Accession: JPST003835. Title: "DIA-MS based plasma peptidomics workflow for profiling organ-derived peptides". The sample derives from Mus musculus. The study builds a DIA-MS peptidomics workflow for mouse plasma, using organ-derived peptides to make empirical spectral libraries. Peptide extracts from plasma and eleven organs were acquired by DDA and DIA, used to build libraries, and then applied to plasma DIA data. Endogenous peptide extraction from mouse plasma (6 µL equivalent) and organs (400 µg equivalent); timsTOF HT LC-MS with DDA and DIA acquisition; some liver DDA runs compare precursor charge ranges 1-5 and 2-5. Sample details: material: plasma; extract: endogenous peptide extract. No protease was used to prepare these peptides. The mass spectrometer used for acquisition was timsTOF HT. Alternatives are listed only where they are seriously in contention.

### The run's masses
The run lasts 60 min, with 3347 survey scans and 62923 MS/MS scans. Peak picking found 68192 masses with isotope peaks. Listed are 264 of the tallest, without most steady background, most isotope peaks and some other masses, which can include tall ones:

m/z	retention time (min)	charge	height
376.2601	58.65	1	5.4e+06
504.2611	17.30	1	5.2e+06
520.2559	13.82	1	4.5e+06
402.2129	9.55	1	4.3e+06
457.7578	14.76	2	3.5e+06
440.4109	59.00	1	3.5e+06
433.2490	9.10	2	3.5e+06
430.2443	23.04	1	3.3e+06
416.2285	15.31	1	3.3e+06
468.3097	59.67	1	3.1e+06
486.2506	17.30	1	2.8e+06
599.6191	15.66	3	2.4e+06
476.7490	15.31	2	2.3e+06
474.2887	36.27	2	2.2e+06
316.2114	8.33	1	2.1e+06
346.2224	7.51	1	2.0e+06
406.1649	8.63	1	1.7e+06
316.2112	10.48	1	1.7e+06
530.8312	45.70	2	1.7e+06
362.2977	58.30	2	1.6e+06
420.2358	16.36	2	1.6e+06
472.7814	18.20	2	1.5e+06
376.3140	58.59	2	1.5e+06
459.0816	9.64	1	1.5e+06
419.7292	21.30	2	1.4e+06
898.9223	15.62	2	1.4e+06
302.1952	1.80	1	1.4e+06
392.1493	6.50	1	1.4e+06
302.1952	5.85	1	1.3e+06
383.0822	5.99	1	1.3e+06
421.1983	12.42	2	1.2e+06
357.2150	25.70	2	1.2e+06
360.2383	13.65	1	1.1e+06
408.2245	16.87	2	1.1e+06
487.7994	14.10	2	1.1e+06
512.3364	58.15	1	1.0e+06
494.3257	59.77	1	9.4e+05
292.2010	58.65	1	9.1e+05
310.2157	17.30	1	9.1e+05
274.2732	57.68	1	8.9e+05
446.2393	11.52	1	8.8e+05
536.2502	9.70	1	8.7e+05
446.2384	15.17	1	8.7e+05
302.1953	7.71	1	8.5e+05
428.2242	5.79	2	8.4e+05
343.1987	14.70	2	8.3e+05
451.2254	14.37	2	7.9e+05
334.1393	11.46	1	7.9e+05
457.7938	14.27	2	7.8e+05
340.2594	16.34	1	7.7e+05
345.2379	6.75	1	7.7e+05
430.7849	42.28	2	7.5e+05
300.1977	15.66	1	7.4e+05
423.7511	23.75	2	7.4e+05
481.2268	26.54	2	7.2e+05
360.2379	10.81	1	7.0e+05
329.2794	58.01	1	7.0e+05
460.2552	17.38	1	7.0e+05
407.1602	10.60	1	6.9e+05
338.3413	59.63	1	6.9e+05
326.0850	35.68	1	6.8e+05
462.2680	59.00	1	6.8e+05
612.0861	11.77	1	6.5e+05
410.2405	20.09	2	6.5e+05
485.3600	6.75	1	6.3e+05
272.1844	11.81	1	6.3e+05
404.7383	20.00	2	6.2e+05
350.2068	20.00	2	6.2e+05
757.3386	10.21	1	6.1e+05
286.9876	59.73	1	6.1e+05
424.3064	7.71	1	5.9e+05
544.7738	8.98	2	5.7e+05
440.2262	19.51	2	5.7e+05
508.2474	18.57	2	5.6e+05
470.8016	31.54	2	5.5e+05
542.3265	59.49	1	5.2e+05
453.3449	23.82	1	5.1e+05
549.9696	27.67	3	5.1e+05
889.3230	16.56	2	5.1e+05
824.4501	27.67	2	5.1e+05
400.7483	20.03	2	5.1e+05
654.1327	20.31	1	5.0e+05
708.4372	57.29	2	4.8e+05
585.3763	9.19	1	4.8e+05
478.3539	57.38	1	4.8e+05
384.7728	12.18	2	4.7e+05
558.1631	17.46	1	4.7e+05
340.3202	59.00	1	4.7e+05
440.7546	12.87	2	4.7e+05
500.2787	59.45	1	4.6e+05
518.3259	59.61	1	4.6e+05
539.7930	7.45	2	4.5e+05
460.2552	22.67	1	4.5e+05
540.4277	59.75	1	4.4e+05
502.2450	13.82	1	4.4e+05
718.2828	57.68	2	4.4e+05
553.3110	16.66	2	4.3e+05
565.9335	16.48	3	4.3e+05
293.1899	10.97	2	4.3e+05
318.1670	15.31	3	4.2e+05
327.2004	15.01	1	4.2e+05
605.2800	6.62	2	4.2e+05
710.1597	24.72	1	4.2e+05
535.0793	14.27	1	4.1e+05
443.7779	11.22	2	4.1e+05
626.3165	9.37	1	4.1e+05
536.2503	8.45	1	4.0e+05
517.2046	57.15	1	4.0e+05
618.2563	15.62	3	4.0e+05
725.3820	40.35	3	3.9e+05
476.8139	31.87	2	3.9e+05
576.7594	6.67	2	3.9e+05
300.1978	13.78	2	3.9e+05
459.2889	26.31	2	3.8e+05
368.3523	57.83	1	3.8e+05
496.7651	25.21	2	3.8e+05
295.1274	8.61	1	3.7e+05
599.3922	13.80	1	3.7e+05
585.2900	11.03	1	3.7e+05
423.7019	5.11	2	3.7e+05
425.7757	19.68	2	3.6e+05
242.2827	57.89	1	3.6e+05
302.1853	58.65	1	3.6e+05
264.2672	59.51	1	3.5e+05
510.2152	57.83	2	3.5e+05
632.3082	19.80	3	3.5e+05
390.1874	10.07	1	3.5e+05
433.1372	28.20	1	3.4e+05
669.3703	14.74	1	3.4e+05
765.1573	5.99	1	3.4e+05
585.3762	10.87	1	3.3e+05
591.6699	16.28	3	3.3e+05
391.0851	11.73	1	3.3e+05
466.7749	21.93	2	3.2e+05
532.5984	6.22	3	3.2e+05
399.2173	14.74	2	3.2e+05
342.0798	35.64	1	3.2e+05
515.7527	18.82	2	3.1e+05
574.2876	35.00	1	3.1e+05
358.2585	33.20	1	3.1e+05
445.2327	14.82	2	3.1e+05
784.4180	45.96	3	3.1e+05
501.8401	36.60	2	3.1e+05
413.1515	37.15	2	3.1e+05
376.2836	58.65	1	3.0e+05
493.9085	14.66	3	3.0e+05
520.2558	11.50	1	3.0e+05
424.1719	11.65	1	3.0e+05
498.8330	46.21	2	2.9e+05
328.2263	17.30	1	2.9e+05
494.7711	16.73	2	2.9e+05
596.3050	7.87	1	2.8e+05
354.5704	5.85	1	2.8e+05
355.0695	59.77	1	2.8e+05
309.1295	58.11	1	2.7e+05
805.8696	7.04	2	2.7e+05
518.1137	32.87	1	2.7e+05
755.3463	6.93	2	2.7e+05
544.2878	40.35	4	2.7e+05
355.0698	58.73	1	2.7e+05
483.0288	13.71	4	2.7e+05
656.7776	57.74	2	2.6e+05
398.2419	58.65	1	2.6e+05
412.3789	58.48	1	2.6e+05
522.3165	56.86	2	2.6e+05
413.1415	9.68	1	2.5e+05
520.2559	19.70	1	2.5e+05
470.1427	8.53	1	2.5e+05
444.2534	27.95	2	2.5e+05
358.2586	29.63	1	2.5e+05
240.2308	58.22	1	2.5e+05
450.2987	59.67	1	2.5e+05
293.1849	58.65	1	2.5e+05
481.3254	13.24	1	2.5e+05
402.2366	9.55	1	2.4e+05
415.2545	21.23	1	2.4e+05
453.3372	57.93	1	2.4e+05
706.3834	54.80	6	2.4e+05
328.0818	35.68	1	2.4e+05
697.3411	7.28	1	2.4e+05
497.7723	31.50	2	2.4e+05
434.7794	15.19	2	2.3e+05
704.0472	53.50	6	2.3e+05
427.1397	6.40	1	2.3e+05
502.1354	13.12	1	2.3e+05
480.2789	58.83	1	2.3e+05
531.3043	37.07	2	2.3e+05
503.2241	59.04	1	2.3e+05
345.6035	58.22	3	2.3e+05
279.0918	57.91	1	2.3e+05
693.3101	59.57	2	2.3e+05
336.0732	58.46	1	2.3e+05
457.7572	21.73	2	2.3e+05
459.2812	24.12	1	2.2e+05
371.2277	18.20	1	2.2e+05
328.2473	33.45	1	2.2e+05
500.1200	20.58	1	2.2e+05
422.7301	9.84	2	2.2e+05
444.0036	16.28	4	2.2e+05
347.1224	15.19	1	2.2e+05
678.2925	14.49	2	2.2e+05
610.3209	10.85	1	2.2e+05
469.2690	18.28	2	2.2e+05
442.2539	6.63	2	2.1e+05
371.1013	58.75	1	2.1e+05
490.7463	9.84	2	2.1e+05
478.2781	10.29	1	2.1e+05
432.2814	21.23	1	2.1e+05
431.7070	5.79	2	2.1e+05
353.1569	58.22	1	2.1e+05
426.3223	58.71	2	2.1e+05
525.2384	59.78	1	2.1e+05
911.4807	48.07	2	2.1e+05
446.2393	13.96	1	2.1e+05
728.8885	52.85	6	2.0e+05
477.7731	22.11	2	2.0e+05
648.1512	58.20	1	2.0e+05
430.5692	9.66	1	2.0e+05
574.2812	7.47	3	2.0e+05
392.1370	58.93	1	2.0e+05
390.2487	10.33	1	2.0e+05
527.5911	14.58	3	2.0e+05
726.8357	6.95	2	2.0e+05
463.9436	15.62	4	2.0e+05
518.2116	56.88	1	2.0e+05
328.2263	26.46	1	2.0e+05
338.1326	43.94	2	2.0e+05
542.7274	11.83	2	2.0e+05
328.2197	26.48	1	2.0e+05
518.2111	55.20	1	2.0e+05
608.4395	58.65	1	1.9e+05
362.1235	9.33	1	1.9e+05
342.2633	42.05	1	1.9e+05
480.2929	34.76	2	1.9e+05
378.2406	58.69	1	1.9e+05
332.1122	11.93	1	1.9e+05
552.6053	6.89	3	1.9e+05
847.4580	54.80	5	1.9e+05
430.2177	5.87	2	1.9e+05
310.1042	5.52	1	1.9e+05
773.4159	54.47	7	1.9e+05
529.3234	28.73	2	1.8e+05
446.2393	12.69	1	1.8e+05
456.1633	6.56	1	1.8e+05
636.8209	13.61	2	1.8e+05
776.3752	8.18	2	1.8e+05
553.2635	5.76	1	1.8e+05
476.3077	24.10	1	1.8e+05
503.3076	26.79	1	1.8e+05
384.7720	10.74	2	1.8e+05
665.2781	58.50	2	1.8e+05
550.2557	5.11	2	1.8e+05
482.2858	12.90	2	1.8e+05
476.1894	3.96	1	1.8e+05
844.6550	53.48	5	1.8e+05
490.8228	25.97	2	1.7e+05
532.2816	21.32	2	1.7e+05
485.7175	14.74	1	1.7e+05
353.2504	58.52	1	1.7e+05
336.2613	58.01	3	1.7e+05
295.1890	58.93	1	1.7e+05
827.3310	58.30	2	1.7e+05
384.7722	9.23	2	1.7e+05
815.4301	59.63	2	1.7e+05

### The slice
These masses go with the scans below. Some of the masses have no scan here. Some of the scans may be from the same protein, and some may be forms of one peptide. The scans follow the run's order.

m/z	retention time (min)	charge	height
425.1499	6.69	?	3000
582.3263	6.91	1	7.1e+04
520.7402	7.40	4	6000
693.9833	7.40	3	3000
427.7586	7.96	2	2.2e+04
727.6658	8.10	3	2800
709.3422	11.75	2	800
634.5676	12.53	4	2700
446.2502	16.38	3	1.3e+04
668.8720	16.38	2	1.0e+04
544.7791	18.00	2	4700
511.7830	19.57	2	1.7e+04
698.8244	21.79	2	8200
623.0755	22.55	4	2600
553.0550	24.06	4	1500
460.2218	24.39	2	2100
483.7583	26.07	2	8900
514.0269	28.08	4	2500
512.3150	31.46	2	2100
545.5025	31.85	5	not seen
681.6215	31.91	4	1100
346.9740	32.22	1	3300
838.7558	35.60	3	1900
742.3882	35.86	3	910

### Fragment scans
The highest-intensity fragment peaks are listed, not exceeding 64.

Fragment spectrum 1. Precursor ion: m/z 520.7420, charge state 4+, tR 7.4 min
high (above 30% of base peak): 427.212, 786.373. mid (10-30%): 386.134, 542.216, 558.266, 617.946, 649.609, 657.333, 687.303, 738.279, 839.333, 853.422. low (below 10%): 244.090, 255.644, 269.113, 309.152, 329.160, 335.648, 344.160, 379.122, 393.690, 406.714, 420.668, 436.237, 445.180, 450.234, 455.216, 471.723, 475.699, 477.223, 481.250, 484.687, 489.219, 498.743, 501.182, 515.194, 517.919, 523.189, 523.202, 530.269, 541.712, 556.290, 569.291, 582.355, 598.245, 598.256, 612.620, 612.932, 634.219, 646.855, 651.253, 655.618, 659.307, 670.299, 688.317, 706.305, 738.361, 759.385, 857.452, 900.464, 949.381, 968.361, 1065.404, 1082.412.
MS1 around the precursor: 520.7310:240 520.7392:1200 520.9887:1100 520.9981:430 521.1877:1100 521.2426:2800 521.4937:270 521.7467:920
Candidates, best first: {"VETRDGQVINETSQHHDD": "high, 99%"}
Source protein: Vimentin (Vim, P20152)
Fragment ions: 386.134 [y3+]; 393.690 [b7++]; 484.687 [y8++]; 523.189 [y4+]; 541.712 [y9++]; 598.256 [y10++]; 617.946 [y16+++]; 634.219 [y5-NH3+]; 651.253 [y5+]; 738.279 [y6+]; 786.373 [b7+]; 839.333 [y7+]; 968.361 [y8+]; 1065.404 [y9-NH3+]; 1082.412 [y9+]

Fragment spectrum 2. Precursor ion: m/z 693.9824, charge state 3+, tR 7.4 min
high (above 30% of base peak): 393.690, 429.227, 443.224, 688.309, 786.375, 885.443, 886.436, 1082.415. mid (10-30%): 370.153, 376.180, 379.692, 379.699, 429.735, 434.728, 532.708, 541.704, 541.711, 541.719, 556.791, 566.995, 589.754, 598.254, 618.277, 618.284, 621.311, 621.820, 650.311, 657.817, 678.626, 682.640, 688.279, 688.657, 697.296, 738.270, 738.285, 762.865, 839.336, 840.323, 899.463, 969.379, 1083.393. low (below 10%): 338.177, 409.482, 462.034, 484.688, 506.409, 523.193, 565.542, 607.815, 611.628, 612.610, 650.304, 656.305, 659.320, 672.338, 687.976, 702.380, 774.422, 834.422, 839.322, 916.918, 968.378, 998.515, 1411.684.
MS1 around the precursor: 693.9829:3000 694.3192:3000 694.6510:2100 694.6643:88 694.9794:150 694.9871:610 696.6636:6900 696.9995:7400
Same neutral mass as scan 1, at another charge and at about the same time. Shared peaks include scan 1's y4+, y6+, y7+, y8+, y8++, y9+, y9++ and y10++.
Candidates, best first: {"VETRDGQVINETSQHHDD": "fairly high, 90%"}
Source protein: Vimentin (Vim, P20152)
Fragment ions: 393.690 [b7++]; 443.224 [b8++]; 484.688 [y8++]; 523.193 [y4+]; 532.708 [y9-H2O++]; 541.711 [y9++]; 556.791 [b10++]; 598.254 [y10++]; 621.311 [b11++]; 687.976 [precursor-H2O+++]; 688.309 [precursor-NH3+++]; 738.285 [y6+]; 786.375 [b7+]; 839.322 [y7+]; 885.443 [b8+]; 968.378 [y8+]; 998.515 [b9+]; 1082.415 [y9+]; 1411.684 [b13-H2O+]

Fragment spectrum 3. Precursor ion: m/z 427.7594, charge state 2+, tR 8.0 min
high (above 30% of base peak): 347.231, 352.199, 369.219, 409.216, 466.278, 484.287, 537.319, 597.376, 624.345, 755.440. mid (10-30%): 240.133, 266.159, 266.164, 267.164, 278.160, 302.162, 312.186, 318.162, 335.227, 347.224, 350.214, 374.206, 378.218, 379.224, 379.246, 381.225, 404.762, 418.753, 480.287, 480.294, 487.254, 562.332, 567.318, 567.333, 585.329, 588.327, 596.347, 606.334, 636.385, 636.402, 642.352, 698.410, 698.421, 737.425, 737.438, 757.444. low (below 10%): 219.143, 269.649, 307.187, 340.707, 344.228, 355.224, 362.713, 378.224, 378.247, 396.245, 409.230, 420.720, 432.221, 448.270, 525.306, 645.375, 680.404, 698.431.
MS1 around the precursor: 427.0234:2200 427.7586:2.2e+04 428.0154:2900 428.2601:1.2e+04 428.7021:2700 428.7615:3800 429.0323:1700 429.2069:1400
Candidates, best first: {"VGTLHKSL": "high, 99%"}
Source protein: Epithelial splicing regulatory protein 2 (Esrp2, Q8K0G8)
Fragment ions: 240.133 [b3-H2O+]; 340.707 [y6-H2O++]; 347.231 [y3+]; 352.199 [int TLH]; 369.219 [y7-H2O++]; 378.224 [y7++]; 379.246 [int LHK]; 418.753 [precursor-H2O++]; 466.278 [y4-H2O+]; 480.294 [int TLHK]; 484.287 [y4+]; 597.376 [y5+]; 636.385 [b6+]; 680.404 [y6-H2O+]; 698.421 [y6+]; 737.425 [y7-H2O+]; 755.440 [y7+]

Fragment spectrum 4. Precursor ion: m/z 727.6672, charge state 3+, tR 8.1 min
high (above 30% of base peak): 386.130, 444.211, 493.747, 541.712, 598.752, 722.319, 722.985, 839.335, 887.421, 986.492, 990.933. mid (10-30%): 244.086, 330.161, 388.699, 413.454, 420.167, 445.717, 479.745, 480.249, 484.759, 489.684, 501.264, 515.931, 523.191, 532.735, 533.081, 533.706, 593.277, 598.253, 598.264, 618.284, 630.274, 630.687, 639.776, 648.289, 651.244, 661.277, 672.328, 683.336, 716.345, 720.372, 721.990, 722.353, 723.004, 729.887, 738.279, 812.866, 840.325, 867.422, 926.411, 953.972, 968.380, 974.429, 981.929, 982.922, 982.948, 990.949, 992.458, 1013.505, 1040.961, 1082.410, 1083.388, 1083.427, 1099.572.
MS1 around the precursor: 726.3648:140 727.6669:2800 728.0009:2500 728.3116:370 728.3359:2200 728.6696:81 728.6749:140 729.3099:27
Against scan 1, the neutral mass is about 101.04 Da heavier. Recurring here: scan 1's y4+, y5+, y6+, y7+, y8+, y9+, y9++ and y10++. Moved by the same mass, divided by the ion's charge: scan 1's b7+ to 887.421 (b8+ here), b7++ to 444.211 (b8++ here).
Candidates, best first: {"TVETRDGQVINETSQHHDD": "high, 99%"}
Source protein: Vimentin (Vim, P20152)
Fragment ions: 330.161 [b3+]; 386.130 [y3+]; 420.167 [y7++]; 444.211 [b8++]; 493.747 [b9++]; 523.191 [y4+]; 541.712 [y9++]; 598.253 [y10++]; 598.752 [y10++ isotope]; 651.244 [y5+]; 721.990 [precursor-NH3+++]; 722.353 [b13++]; 738.279 [y6+]; 839.335 [y7+]; 887.421 [b8+]; 926.411 [y16++]; 968.380 [y8+]; 981.929 [y17-H2O++]; 986.492 [b9+]; 990.933 [y17++]; 1082.410 [y9+]; 1099.572 [b10+]

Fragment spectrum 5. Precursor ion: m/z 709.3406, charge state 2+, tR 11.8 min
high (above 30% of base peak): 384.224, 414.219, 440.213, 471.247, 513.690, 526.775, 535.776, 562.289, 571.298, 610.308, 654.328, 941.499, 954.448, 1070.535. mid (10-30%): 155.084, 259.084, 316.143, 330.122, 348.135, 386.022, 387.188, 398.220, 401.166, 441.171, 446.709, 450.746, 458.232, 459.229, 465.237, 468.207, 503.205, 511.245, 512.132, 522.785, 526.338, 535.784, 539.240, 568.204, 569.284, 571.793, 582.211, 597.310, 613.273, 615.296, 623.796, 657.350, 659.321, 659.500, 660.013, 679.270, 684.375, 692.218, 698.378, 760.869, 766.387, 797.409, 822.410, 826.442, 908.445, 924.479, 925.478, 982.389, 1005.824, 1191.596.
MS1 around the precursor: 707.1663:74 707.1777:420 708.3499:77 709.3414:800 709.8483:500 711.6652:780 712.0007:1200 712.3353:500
Candidates, best first: {"ESVAAKNLQEAEE": "medium, 65%"}
Source protein: Vimentin (Vim, P20152), if the peptide is right
Fragment ions: 348.135 [y3+]; 387.188 [b4+]; 398.220 [b8-H2O++]; 440.213 [b5-H2O+]; 458.232 [b5+]; 526.775 [b10-H2O++]; 535.776 [b10++]; 562.289 [b11-H2O++]; 569.284 [b6-NH3+]; 571.298 [b11++]; 924.479 [b9-NH3+]; 941.499 [b9+]; 1070.535 [b10+]

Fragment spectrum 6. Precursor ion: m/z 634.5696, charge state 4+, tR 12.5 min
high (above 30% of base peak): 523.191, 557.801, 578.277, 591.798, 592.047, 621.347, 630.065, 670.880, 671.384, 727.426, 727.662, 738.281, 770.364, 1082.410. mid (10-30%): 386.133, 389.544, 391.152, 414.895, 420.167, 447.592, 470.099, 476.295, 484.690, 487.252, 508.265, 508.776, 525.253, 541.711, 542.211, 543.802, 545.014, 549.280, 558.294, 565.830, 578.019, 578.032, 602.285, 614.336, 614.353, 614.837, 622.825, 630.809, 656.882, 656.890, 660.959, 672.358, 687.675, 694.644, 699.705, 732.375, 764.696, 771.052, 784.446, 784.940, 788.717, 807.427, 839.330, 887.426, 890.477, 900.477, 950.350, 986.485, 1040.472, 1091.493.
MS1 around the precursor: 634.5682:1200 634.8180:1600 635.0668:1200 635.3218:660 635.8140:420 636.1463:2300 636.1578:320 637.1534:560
Relative to scan 4, this peptide measures about 354.27 Da heavier. The peaks in common include that scan's y3+, y4+, y6+, y7+, y7++, y9+ and y9++. Moved by the same mass, divided by the ion's charge: that scan's b8++ to 621.347 (b11++ here), b9++ to 670.880 (b12++ here).
Candidates, best first: {"LIKTVETRDGQVINETSQHHDD": "high, 99%"}
Source protein: Vimentin (Vim, P20152)
Fragment ions: 386.133 [y3+]; 420.167 [y7++]; 447.592 [b12+++]; 484.690 [y8++]; 523.191 [y4+]; 541.711 [y9++]; 542.211 [y9++ isotope]; 621.347 [b11++]; 630.065 [precursor-H2O++++]; 660.959 [y17+++]; 670.880 [b12++]; 727.426 [b13++]; 727.662 [y19+++]; 738.281 [y6+]; 770.364 [y20+++]; 784.446 [b14++]; 839.330 [y7+]; 890.477 [b16-H2O++]; 1040.472 [y18++]; 1082.410 [y9+]

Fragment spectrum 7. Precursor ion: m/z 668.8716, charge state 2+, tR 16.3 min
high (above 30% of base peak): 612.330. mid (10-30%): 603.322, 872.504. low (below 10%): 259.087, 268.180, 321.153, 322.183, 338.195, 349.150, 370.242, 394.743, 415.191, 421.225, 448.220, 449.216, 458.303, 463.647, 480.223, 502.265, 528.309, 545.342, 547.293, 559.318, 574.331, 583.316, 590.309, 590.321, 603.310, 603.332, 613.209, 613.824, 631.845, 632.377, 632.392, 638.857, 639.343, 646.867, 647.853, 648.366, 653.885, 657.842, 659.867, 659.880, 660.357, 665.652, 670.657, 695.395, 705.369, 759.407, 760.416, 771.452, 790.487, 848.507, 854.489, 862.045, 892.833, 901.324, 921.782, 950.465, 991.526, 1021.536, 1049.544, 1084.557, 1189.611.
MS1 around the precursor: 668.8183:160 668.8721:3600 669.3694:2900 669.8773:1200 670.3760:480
Candidates, best first: {"GGAYVTRSSAVRL": "high, 99%"}
Source protein: Vimentin (Vim, P20152)
Fragment ions: 349.150 [b4+]; 370.242 [y3-NH3+]; 394.743 [y7++]; 448.220 [b5+]; 458.303 [y4+]; 528.309 [y5-NH3+]; 545.342 [y5+]; 603.322 [b12++]; 603.332 [y11-NH3++]; 631.845 [y12-NH3++]; 632.377 [y6+]; 659.867 [precursor-H2O++]; 660.357 [precursor-NH3++]; 705.369 [b7+]; 771.452 [y7-NH3+]; 872.504 [y8-NH3+]; 950.465 [b10+]; 1049.544 [b11+]

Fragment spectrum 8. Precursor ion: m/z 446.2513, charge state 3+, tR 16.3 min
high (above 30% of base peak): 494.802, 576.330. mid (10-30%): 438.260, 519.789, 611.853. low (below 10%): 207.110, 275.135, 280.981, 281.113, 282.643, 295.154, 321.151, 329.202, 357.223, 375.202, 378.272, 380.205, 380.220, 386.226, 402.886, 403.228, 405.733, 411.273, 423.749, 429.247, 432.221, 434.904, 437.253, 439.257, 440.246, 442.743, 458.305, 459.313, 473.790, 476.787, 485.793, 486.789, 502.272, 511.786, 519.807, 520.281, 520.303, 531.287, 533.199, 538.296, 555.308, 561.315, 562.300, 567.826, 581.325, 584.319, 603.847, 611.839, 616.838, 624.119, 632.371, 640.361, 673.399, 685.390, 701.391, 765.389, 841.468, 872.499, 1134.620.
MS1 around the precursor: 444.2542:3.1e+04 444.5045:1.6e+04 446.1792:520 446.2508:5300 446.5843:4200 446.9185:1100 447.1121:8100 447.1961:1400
Candidates, best first: {"GGAYVTRSSAVRL": "high, 99%"}
Source protein: Vimentin (Vim, P20152)
Fragment ions: 357.223 [int VTR]; 386.226 [y7-NH3++]; 432.221 [int TRSS]; 440.246 [precursor-H2O+++]; 458.305 [y4+]; 485.793 [y9-H2O++]; 494.802 [y9++]; 567.826 [y10-NH3++]; 576.330 [y10++]; 611.853 [y11++]; 632.371 [y6+]; 640.361 [y12++]; 872.499 [y8-NH3+]; 1134.620 [y10-NH3+]

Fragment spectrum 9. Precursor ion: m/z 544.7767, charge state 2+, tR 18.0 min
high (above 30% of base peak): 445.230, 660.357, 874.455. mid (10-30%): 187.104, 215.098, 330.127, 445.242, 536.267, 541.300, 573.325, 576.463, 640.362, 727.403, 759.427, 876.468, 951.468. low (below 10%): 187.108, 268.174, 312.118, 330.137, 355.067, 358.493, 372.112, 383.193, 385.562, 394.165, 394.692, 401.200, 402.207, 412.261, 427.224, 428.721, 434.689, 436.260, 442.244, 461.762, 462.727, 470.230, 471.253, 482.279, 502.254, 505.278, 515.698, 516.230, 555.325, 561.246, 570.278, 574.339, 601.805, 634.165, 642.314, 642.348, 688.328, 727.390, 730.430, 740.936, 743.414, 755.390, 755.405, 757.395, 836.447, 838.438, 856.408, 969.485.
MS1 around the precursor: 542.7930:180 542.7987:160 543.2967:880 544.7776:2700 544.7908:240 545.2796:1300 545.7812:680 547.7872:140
Candidates, best first: {"DVDVSKPDLT": "high, 99%"}
Source protein: Vimentin (Vim, P20152)
Fragment ions: 187.108 [a2+]; 312.118 [b3-H2O+]; 330.127 [b3+]; 427.224 [y4-H2O+]; 428.721 [y8-H2O++]; 445.230 [y4+]; 516.230 [b5+]; 536.267 [precursor-NH3++]; 573.325 [y5+]; 642.348 [y6-H2O+]; 660.357 [y6+]; 759.427 [y7+]; 856.408 [b8+]; 874.455 [y8+]; 951.468 [b9-H2O+]; 969.485 [b9+]

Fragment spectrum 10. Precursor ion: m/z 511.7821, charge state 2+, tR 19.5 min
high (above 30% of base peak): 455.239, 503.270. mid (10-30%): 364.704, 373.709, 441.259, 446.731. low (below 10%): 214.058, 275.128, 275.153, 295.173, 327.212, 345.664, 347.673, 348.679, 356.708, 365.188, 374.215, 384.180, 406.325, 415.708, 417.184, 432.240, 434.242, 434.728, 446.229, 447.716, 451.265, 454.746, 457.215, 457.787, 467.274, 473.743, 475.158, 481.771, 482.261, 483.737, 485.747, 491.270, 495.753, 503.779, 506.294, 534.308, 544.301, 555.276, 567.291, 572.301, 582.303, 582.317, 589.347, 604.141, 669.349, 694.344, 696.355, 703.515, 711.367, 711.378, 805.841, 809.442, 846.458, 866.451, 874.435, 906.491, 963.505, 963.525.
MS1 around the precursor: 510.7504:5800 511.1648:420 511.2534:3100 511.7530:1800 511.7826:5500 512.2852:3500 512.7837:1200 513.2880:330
Candidates, best first: {"RGINMRYL": "high, 99%"}
Source protein: Clustered mitochondria protein homolog (Cluh, Q5SW19)
Fragment ions: 327.212 [b3+]; 348.679 [y5++]; 364.704 [b6++]; 434.242 [y3-NH3+]; 441.259 [b4+]; 446.229 [b7++]; 451.265 [y3+]; 503.270 [precursor-NH3++]; 544.301 [a5+]; 555.276 [b5-NH3+]; 572.301 [b5+]; 582.303 [y4+]; 696.355 [y5+]; 711.367 [b6-NH3+]; 809.442 [y6+]; 866.451 [y7+]; 874.435 [b7-NH3+]

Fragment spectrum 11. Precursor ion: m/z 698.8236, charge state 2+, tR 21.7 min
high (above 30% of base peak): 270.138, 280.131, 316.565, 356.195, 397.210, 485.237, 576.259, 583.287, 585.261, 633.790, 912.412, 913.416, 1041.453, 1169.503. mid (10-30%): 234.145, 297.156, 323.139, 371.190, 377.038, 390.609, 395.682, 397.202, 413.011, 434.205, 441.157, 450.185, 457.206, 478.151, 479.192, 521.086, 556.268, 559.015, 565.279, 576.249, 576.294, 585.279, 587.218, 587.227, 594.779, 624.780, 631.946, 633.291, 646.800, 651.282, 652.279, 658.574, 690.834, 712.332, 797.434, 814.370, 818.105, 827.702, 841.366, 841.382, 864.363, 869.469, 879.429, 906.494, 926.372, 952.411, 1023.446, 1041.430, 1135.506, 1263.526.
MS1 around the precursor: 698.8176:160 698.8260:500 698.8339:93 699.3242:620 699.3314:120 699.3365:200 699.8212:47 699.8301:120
Candidates, best first: {"NLQEAEEWYKS": "high, 99%"}
Source protein: Vimentin (Vim, P20152) (or a close relative)
Fragment ions: 234.145 [y2+]; 356.195 [b3+]; 371.190 [int LQE]; 397.210 [y3+]; 479.192 [int EWY]; 485.237 [b4+]; 556.268 [b5+]; 565.279 [y4-H2O+]; 576.249 [y9-H2O++]; 583.287 [y4+]; 585.261 [y9++]; 633.291 [y10-NH3++]; 633.790 [y10-NH3++ isotope]; 712.332 [y5+]; 814.370 [b7+]; 841.366 [y6+]; 912.412 [y7+]; 913.416 [y7+ isotope]; 1023.446 [y8-H2O+]; 1041.453 [y8+]; 1169.503 [y9+]

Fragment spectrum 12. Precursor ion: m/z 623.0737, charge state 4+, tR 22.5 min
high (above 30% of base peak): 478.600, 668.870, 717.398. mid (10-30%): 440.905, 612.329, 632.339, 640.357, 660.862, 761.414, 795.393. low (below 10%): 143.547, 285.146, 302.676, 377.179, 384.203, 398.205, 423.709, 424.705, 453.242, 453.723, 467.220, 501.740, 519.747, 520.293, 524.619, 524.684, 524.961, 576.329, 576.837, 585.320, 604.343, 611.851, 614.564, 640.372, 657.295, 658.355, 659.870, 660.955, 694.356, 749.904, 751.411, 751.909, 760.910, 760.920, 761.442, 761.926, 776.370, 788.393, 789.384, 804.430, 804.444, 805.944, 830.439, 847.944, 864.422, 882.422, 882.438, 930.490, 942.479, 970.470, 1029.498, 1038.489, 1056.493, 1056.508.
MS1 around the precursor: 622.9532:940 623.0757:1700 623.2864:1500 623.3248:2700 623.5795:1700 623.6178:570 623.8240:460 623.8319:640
Compared with scan 8, the neutral mass is about 1152.53 Da heavier. Shared peaks include scan 8's y10++, y11++ and y12++.
Candidates, best first: {"STSRSLYSSSPGGAYVTRSSAVRL": "fairly high, 90%"}
Source protein: Vimentin (Vim, P20152)
Fragment ions: 398.205 [b7++]; 478.600 [y14+++]; 519.747 [b10-H2O++]; 576.329 [y10++]; 604.343 [a6+]; 611.851 [y11++]; 632.339 [b6+]; 640.357 [y12++]; 659.870 [y13-H2O++]; 668.870 [y13++]; 717.398 [y14++]; 751.909 [y15-H2O++]; 760.910 [y15++]; 795.393 [b7+]; 804.430 [y16++]; 847.944 [y17++]; 864.422 [b8-H2O+]; 882.438 [b8+]; 1038.489 [b10-H2O+]; 1056.493 [b10+]

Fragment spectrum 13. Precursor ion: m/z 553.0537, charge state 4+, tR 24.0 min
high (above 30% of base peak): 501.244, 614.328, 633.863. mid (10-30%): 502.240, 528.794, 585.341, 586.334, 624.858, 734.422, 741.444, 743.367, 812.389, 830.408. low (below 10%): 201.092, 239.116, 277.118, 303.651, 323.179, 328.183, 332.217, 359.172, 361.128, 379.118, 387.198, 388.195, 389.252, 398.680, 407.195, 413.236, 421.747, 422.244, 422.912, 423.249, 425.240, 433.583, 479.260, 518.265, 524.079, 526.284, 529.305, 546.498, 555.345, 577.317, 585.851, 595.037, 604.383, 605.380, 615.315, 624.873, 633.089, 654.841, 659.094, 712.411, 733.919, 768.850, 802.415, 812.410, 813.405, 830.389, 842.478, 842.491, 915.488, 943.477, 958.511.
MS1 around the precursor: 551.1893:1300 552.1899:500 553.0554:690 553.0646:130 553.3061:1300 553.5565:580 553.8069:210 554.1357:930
Candidates, best first: {"RETNLESLPLVDTHSKRTL": "high, 99%"}
Source protein: Vimentin (Vim, P20152)
Fragment ions: 239.116 [int TH]; 387.198 [b3+]; 389.252 [y3+]; 407.195 [b7-NH3++]; 413.236 [y7-NH3++]; 421.747 [y7++]; 422.912 [y11+++]; 423.249 [y11+++ isotope]; 425.240 [int PLVD]; 479.260 [y8++]; 501.244 [b4+]; 528.794 [y9++]; 577.317 [b10++]; 585.341 [y10++]; 586.334 [a5+]; 604.383 [y5+]; 614.328 [b5+]; 624.858 [y11-H2O++]; 633.863 [y11++]; 733.919 [y13++]; 741.444 [y6+]; 743.367 [b6+]; 812.389 [b7-H2O+]; 830.408 [b7+]; 842.478 [y7+]; 915.488 [a8+]; 943.477 [b8+]

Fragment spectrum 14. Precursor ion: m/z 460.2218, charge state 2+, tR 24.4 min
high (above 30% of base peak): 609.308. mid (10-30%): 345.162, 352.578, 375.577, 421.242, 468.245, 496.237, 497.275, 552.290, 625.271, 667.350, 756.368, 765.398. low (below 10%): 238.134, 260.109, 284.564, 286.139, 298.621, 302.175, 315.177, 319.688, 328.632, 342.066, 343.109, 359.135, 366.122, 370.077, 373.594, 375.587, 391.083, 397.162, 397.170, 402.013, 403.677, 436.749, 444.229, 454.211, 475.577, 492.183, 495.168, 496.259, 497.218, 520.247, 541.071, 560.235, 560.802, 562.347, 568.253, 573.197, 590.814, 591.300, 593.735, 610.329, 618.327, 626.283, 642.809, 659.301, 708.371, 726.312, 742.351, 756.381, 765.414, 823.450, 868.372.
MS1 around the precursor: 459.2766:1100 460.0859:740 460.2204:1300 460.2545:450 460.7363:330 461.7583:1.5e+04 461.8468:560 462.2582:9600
Candidates, best first: {"YGAMHVEI": "medium, 70%"}
Source protein: Clustered mitochondria protein homolog (Cluh, Q5SW19), if the peptide is right
Fragment ions: 497.275 [y4+]; 560.235 [b5+]; 659.301 [b6+]; 756.368 [y7+]

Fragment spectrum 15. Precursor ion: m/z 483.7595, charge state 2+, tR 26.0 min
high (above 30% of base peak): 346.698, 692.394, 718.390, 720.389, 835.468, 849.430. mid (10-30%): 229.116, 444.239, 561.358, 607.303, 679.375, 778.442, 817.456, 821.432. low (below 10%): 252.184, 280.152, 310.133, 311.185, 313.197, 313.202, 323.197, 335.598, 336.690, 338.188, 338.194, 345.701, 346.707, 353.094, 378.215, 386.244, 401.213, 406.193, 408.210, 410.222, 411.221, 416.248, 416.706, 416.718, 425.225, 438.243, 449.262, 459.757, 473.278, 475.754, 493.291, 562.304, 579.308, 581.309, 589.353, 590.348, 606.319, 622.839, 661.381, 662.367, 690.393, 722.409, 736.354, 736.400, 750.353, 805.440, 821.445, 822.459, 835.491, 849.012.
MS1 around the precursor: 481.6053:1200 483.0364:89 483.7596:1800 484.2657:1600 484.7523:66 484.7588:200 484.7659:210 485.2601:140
Candidates, best first: {"MGVRYIEV": "high, 99%"}
Source protein: Epithelial splicing regulatory protein 2 (Esrp2, Q8K0G8)
Fragment ions: 229.116 [y2-H2O+]; 313.197 [int GVR]; 416.248 [a4+]; 416.706 [b7-NH3++]; 444.239 [b4+]; 579.308 [a5+]; 607.303 [b5+]; 679.375 [y5+]; 692.394 [a6+]; 720.389 [b6+]; 778.442 [y6+]; 817.456 [y7-H2O+]; 821.432 [a7+]; 835.468 [y7+]; 849.430 [b7+]

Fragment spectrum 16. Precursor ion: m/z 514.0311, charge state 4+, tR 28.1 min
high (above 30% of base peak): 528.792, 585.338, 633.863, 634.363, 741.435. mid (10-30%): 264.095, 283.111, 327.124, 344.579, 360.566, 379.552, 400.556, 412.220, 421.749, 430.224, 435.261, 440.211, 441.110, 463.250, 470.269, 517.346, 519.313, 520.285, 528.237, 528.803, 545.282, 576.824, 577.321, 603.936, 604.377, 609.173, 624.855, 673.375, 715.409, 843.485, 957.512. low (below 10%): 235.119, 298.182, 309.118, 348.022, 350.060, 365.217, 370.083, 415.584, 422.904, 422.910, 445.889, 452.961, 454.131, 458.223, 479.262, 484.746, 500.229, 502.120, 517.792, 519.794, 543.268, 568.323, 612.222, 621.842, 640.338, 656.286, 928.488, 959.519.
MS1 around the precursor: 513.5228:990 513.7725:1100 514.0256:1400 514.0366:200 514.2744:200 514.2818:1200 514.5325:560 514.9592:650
Compared with scan 13, this peptide measures about 156.09 Da lighter. Recurring here: scan 13's y5+, y6+, y7++, y8++, y9++, y10++, y11++ and y11+++.
Candidates, best first: {"ETNLESLPLVDTHSKRTL": "high, 99%"}
Source protein: Vimentin (Vim, P20152)
Fragment ions: 327.124 [b3-H2O+]; 421.749 [y7++]; 422.910 [y11+++]; 440.211 [b4-H2O+]; 458.223 [b4+]; 479.262 [y8++]; 517.346 [y4+]; 519.794 [y9-H2O++]; 520.285 [y9-NH3++]; 528.792 [y9++]; 576.824 [y10-NH3++]; 585.338 [y10++]; 604.377 [y5+]; 624.855 [y11-H2O++]; 633.863 [y11++]; 634.363 [y11++ isotope]; 656.286 [b6-H2O+]; 741.435 [y6+]; 957.512 [y8+]

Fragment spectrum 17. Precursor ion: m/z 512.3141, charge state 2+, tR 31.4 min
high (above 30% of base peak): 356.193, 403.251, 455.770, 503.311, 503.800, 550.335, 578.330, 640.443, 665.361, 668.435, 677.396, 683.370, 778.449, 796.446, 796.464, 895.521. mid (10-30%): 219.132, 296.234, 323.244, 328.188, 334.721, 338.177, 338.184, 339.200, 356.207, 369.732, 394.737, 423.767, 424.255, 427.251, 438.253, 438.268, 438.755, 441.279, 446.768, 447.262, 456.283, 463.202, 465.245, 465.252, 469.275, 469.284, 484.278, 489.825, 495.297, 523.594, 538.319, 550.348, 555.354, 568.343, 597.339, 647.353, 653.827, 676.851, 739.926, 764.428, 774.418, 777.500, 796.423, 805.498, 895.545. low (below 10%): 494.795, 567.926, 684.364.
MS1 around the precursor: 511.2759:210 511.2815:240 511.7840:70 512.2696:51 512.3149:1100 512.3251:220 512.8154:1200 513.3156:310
Candidates, best first: {"KVLDVLHSL": "high, 99%"}
Source protein: UPF0489 protein C5orf22 homolog (Q8BGC1)
Fragment ions: 219.132 [y2+]; 323.244 [b3-H2O+]; 328.188 [int VLD]; 334.721 [b6++]; 338.184 [y3-H2O+]; 356.193 [y3+]; 394.737 [b7-NH3++]; 403.251 [b7++]; 438.253 [b8-NH3++]; 438.268 [b4-H2O+]; 438.755 [b8-NH3++ isotope]; 446.768 [b8++]; 456.283 [b4+]; 465.245 [int DVLH]; 469.275 [y4+]; 503.311 [precursor-H2O++]; 503.800 [precursor-NH3++]; 538.319 [b5-NH3+]; 550.335 [y5-H2O+]; 555.354 [b5+]; 568.343 [y5+]; 640.443 [a6+]; 665.361 [y6-H2O+]; 668.435 [b6+]; 683.370 [y6+]; 777.500 [a7+]; 778.449 [y7-H2O+]; 796.464 [y7+]; 805.498 [b7+]; 895.521 [y8+]

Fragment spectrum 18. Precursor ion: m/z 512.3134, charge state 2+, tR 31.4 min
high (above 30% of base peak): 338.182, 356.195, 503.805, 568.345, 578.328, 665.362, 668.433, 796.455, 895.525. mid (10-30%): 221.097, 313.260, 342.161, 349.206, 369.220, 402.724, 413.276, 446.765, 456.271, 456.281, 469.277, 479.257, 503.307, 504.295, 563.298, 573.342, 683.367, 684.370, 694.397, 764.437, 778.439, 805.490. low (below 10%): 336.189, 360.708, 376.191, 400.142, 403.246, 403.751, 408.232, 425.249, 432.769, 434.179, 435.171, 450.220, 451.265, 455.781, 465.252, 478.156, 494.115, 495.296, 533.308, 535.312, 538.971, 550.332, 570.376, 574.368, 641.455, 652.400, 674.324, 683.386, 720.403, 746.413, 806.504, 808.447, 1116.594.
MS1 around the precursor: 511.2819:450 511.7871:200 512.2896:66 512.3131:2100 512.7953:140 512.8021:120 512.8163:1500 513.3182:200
The same precursor as scan 17 and at about the same time. Shared peaks include scan 17's b7++, b8++, y3+, y4+, y5+, y6+, y7+ and y8+.
Candidates, best first: {"KVLDVLHSL": "high, 99%"}
Source protein: UPF0489 protein C5orf22 homolog (Q8BGC1)
Fragment ions: 313.260 [a3+]; 338.182 [y3-H2O+]; 356.195 [y3+]; 403.246 [b7++]; 446.765 [b8++]; 451.265 [y4-H2O+]; 456.281 [b4+]; 469.277 [y4+]; 503.307 [precursor-H2O++]; 503.805 [precursor-NH3++]; 550.332 [y5-H2O+]; 568.345 [y5+]; 665.362 [y6-H2O+]; 668.433 [b6+]; 683.367 [y6+]; 778.439 [y7-H2O+]; 796.455 [y7+]; 805.490 [b7+]; 895.525 [y8+]

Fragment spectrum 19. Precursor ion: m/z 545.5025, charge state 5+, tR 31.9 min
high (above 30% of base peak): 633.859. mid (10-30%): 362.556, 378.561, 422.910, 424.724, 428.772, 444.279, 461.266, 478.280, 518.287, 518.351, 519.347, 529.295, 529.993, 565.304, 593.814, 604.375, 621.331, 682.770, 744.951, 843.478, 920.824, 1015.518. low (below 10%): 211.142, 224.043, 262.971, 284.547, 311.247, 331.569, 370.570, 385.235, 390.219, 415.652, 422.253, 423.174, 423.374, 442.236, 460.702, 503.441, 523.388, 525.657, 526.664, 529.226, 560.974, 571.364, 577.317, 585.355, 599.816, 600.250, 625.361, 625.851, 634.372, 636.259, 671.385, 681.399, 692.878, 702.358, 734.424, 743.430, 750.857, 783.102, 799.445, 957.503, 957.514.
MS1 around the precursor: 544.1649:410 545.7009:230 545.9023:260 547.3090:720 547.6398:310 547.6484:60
Relative to scan 13, this peptide measures about 514.29 Da heavier. Shared peaks include scan 13's y5+, y11++ and y11+++. Moved by the same mass: scan 13's b4+ to 1015.518 (b9+ here).
Candidates, best first: {"SSLNLRETNLESLPLVDTHSKRTL": "low, 60%"}
Source protein: Vimentin (Vim, P20152), if the peptide is right
Fragment ions: 422.910 [y11+++]; 442.236 [b8-H2O++]; 604.375 [y5+]; 633.859 [y11++]; 671.385 [b6+]; 681.399 [y12-H2O++]; 957.514 [y8+]; 1015.518 [b9+]

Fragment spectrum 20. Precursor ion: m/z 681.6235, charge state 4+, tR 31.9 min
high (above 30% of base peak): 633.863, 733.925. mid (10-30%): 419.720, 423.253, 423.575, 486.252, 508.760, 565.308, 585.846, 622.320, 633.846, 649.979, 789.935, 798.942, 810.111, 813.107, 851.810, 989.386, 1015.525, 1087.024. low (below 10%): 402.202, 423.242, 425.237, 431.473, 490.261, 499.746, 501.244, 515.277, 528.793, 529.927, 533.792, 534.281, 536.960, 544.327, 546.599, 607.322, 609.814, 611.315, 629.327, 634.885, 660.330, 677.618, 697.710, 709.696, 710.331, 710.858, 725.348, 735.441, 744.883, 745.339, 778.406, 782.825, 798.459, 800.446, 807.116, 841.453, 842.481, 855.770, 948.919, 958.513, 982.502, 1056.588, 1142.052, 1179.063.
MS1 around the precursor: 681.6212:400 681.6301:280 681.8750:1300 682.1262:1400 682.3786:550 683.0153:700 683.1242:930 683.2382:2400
Against scan 13, the neutral mass is about 514.28 Da heavier. The peaks in common include scan 13's y7+, y9++, y11++ and y13++. Moved by the same mass: scan 13's b4+ to 1015.525 (b9+ here).
Candidates, best first: {"SSLNLRETNLESLPLVDTHSKRTL": "fairly high, 90%"}
Source protein: Vimentin (Vim, P20152)
Fragment ions: 402.202 [b4+]; 499.746 [b9-NH3++]; 501.244 [int RETN]; 515.277 [b5+]; 528.793 [y9++]; 629.327 [b11++]; 633.863 [y11++]; 733.925 [y13++]; 789.935 [y14-NH3++]; 842.481 [y7+]; 1015.525 [b9+]; 1056.588 [y9+]

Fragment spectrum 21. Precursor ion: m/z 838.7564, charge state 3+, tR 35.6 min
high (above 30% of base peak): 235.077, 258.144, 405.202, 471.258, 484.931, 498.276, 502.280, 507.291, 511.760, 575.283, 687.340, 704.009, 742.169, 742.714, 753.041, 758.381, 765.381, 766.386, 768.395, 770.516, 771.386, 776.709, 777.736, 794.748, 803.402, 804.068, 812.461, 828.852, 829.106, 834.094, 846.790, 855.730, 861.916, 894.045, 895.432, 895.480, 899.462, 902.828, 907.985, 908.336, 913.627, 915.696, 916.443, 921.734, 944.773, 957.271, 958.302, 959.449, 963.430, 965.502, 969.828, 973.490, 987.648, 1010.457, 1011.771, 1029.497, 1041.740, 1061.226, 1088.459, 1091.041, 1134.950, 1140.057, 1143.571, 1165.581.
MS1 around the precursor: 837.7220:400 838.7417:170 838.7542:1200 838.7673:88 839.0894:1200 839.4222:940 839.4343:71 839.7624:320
Candidates, best first: {"SVAAKNLQEAEEWYKSKFADLS": "fairly high, 90%"}
Source protein: Vimentin (Vim, P20152)
Fragment ions: 258.144 [b3+]; 405.202 [y4+]; 471.258 [b9++]; 687.340 [y11++]; 753.041 [y19+++]; 812.461 [b8+]; 895.480 [y8+]; 973.490 [b17-NH3++]; 1029.497 [y17++]; 1091.041 [b19++]; 1140.057 [b20-NH3++]

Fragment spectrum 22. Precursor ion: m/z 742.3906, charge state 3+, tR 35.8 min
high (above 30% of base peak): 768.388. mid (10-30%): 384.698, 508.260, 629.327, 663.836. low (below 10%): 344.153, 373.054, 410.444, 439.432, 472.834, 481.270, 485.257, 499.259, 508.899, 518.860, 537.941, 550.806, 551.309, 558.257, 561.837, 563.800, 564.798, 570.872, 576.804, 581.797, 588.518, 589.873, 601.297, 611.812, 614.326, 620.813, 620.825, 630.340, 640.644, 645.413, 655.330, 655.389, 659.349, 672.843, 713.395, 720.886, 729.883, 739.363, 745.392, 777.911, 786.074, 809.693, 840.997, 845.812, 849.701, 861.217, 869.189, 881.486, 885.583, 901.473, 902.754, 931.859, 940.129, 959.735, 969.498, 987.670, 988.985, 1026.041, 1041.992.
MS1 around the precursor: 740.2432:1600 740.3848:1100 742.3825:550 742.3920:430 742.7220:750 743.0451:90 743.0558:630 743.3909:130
Candidates, best first: {"SSLNLRETNLESLPLVDTHS": "high, 99%"}
Source protein: Vimentin (Vim, P20152)
Fragment ions: 344.153 [y3+]; 384.698 [y7++]; 499.259 [b9-H2O++]; 508.260 [b9++]; 558.257 [y5+]; 564.798 [b10++]; 620.813 [b11-NH3++]; 629.327 [b11++]; 663.836 [b12-H2O++]; 672.843 [b12++]; 768.388 [y7+]; 777.911 [b14++]; 881.486 [y8+]; 901.473 [b8+]; 969.498 [y17++]; 1026.041 [y18++]

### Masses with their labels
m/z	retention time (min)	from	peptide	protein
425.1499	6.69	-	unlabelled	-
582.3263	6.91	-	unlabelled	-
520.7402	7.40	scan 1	VETRDGQVINETSQHHDD	Vim
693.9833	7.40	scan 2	VETRDGQVINETSQHHDD	Vim
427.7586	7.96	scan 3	VGTLHKSL	Esrp2
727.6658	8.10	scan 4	TVETRDGQVINETSQHHDD	Vim
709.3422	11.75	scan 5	ESVAAKNLQEAEE (uncertain)	Vim, if the peptide is right
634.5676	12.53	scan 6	LIKTVETRDGQVINETSQHHDD	Vim
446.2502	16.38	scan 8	GGAYVTRSSAVRL	Vim
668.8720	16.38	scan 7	GGAYVTRSSAVRL	Vim
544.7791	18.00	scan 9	DVDVSKPDLT	Vim
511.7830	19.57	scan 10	RGINMRYL	Cluh
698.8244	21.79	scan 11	NLQEAEEWYKS	Vim (or a close relative)
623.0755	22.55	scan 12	STSRSLYSSSPGGAYVTRSSAVRL	Vim
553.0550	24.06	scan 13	RETNLESLPLVDTHSKRTL	Vim
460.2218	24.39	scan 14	YGAMHVEI (uncertain)	Cluh, if the peptide is right
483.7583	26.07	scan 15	MGVRYIEV	Esrp2
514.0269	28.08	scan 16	ETNLESLPLVDTHSKRTL	Vim
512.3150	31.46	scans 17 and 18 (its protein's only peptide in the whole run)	KVLDVLHSL	UPF0489 protein C5orf22 homolog (Q8BGC1) (rests on one peptide)
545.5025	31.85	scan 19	SSLNLRETNLESLPLVDTHSKRTL (uncertain)	Vim, if the peptide is right
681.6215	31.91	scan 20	SSLNLRETNLESLPLVDTHSKRTL	Vim
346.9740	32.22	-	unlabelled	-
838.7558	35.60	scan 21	SVAAKNLQEAEEWYKSKFADLS	Vim
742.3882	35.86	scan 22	SSLNLRETNLESLPLVDTHS	Vim

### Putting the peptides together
- Scans 1, 2, 4, 6, 7, 8, 9, 11, 12, 13, 16, 20, 21 and 22: 12 peptides of Vimentin (Vim, P20152). These scans cover residues 47-70, 257-266, 278-299 and 419-464 of its 466 residues. 1 of the peptides could also come from a close relative. Scans 5 and 19 may belong here too.
- Scans 3 and 15: 2 peptides of Epithelial splicing regulatory protein 2 (Esrp2, Q8K0G8). These scans cover residues 67-74 and 312-319 of its 717 residues.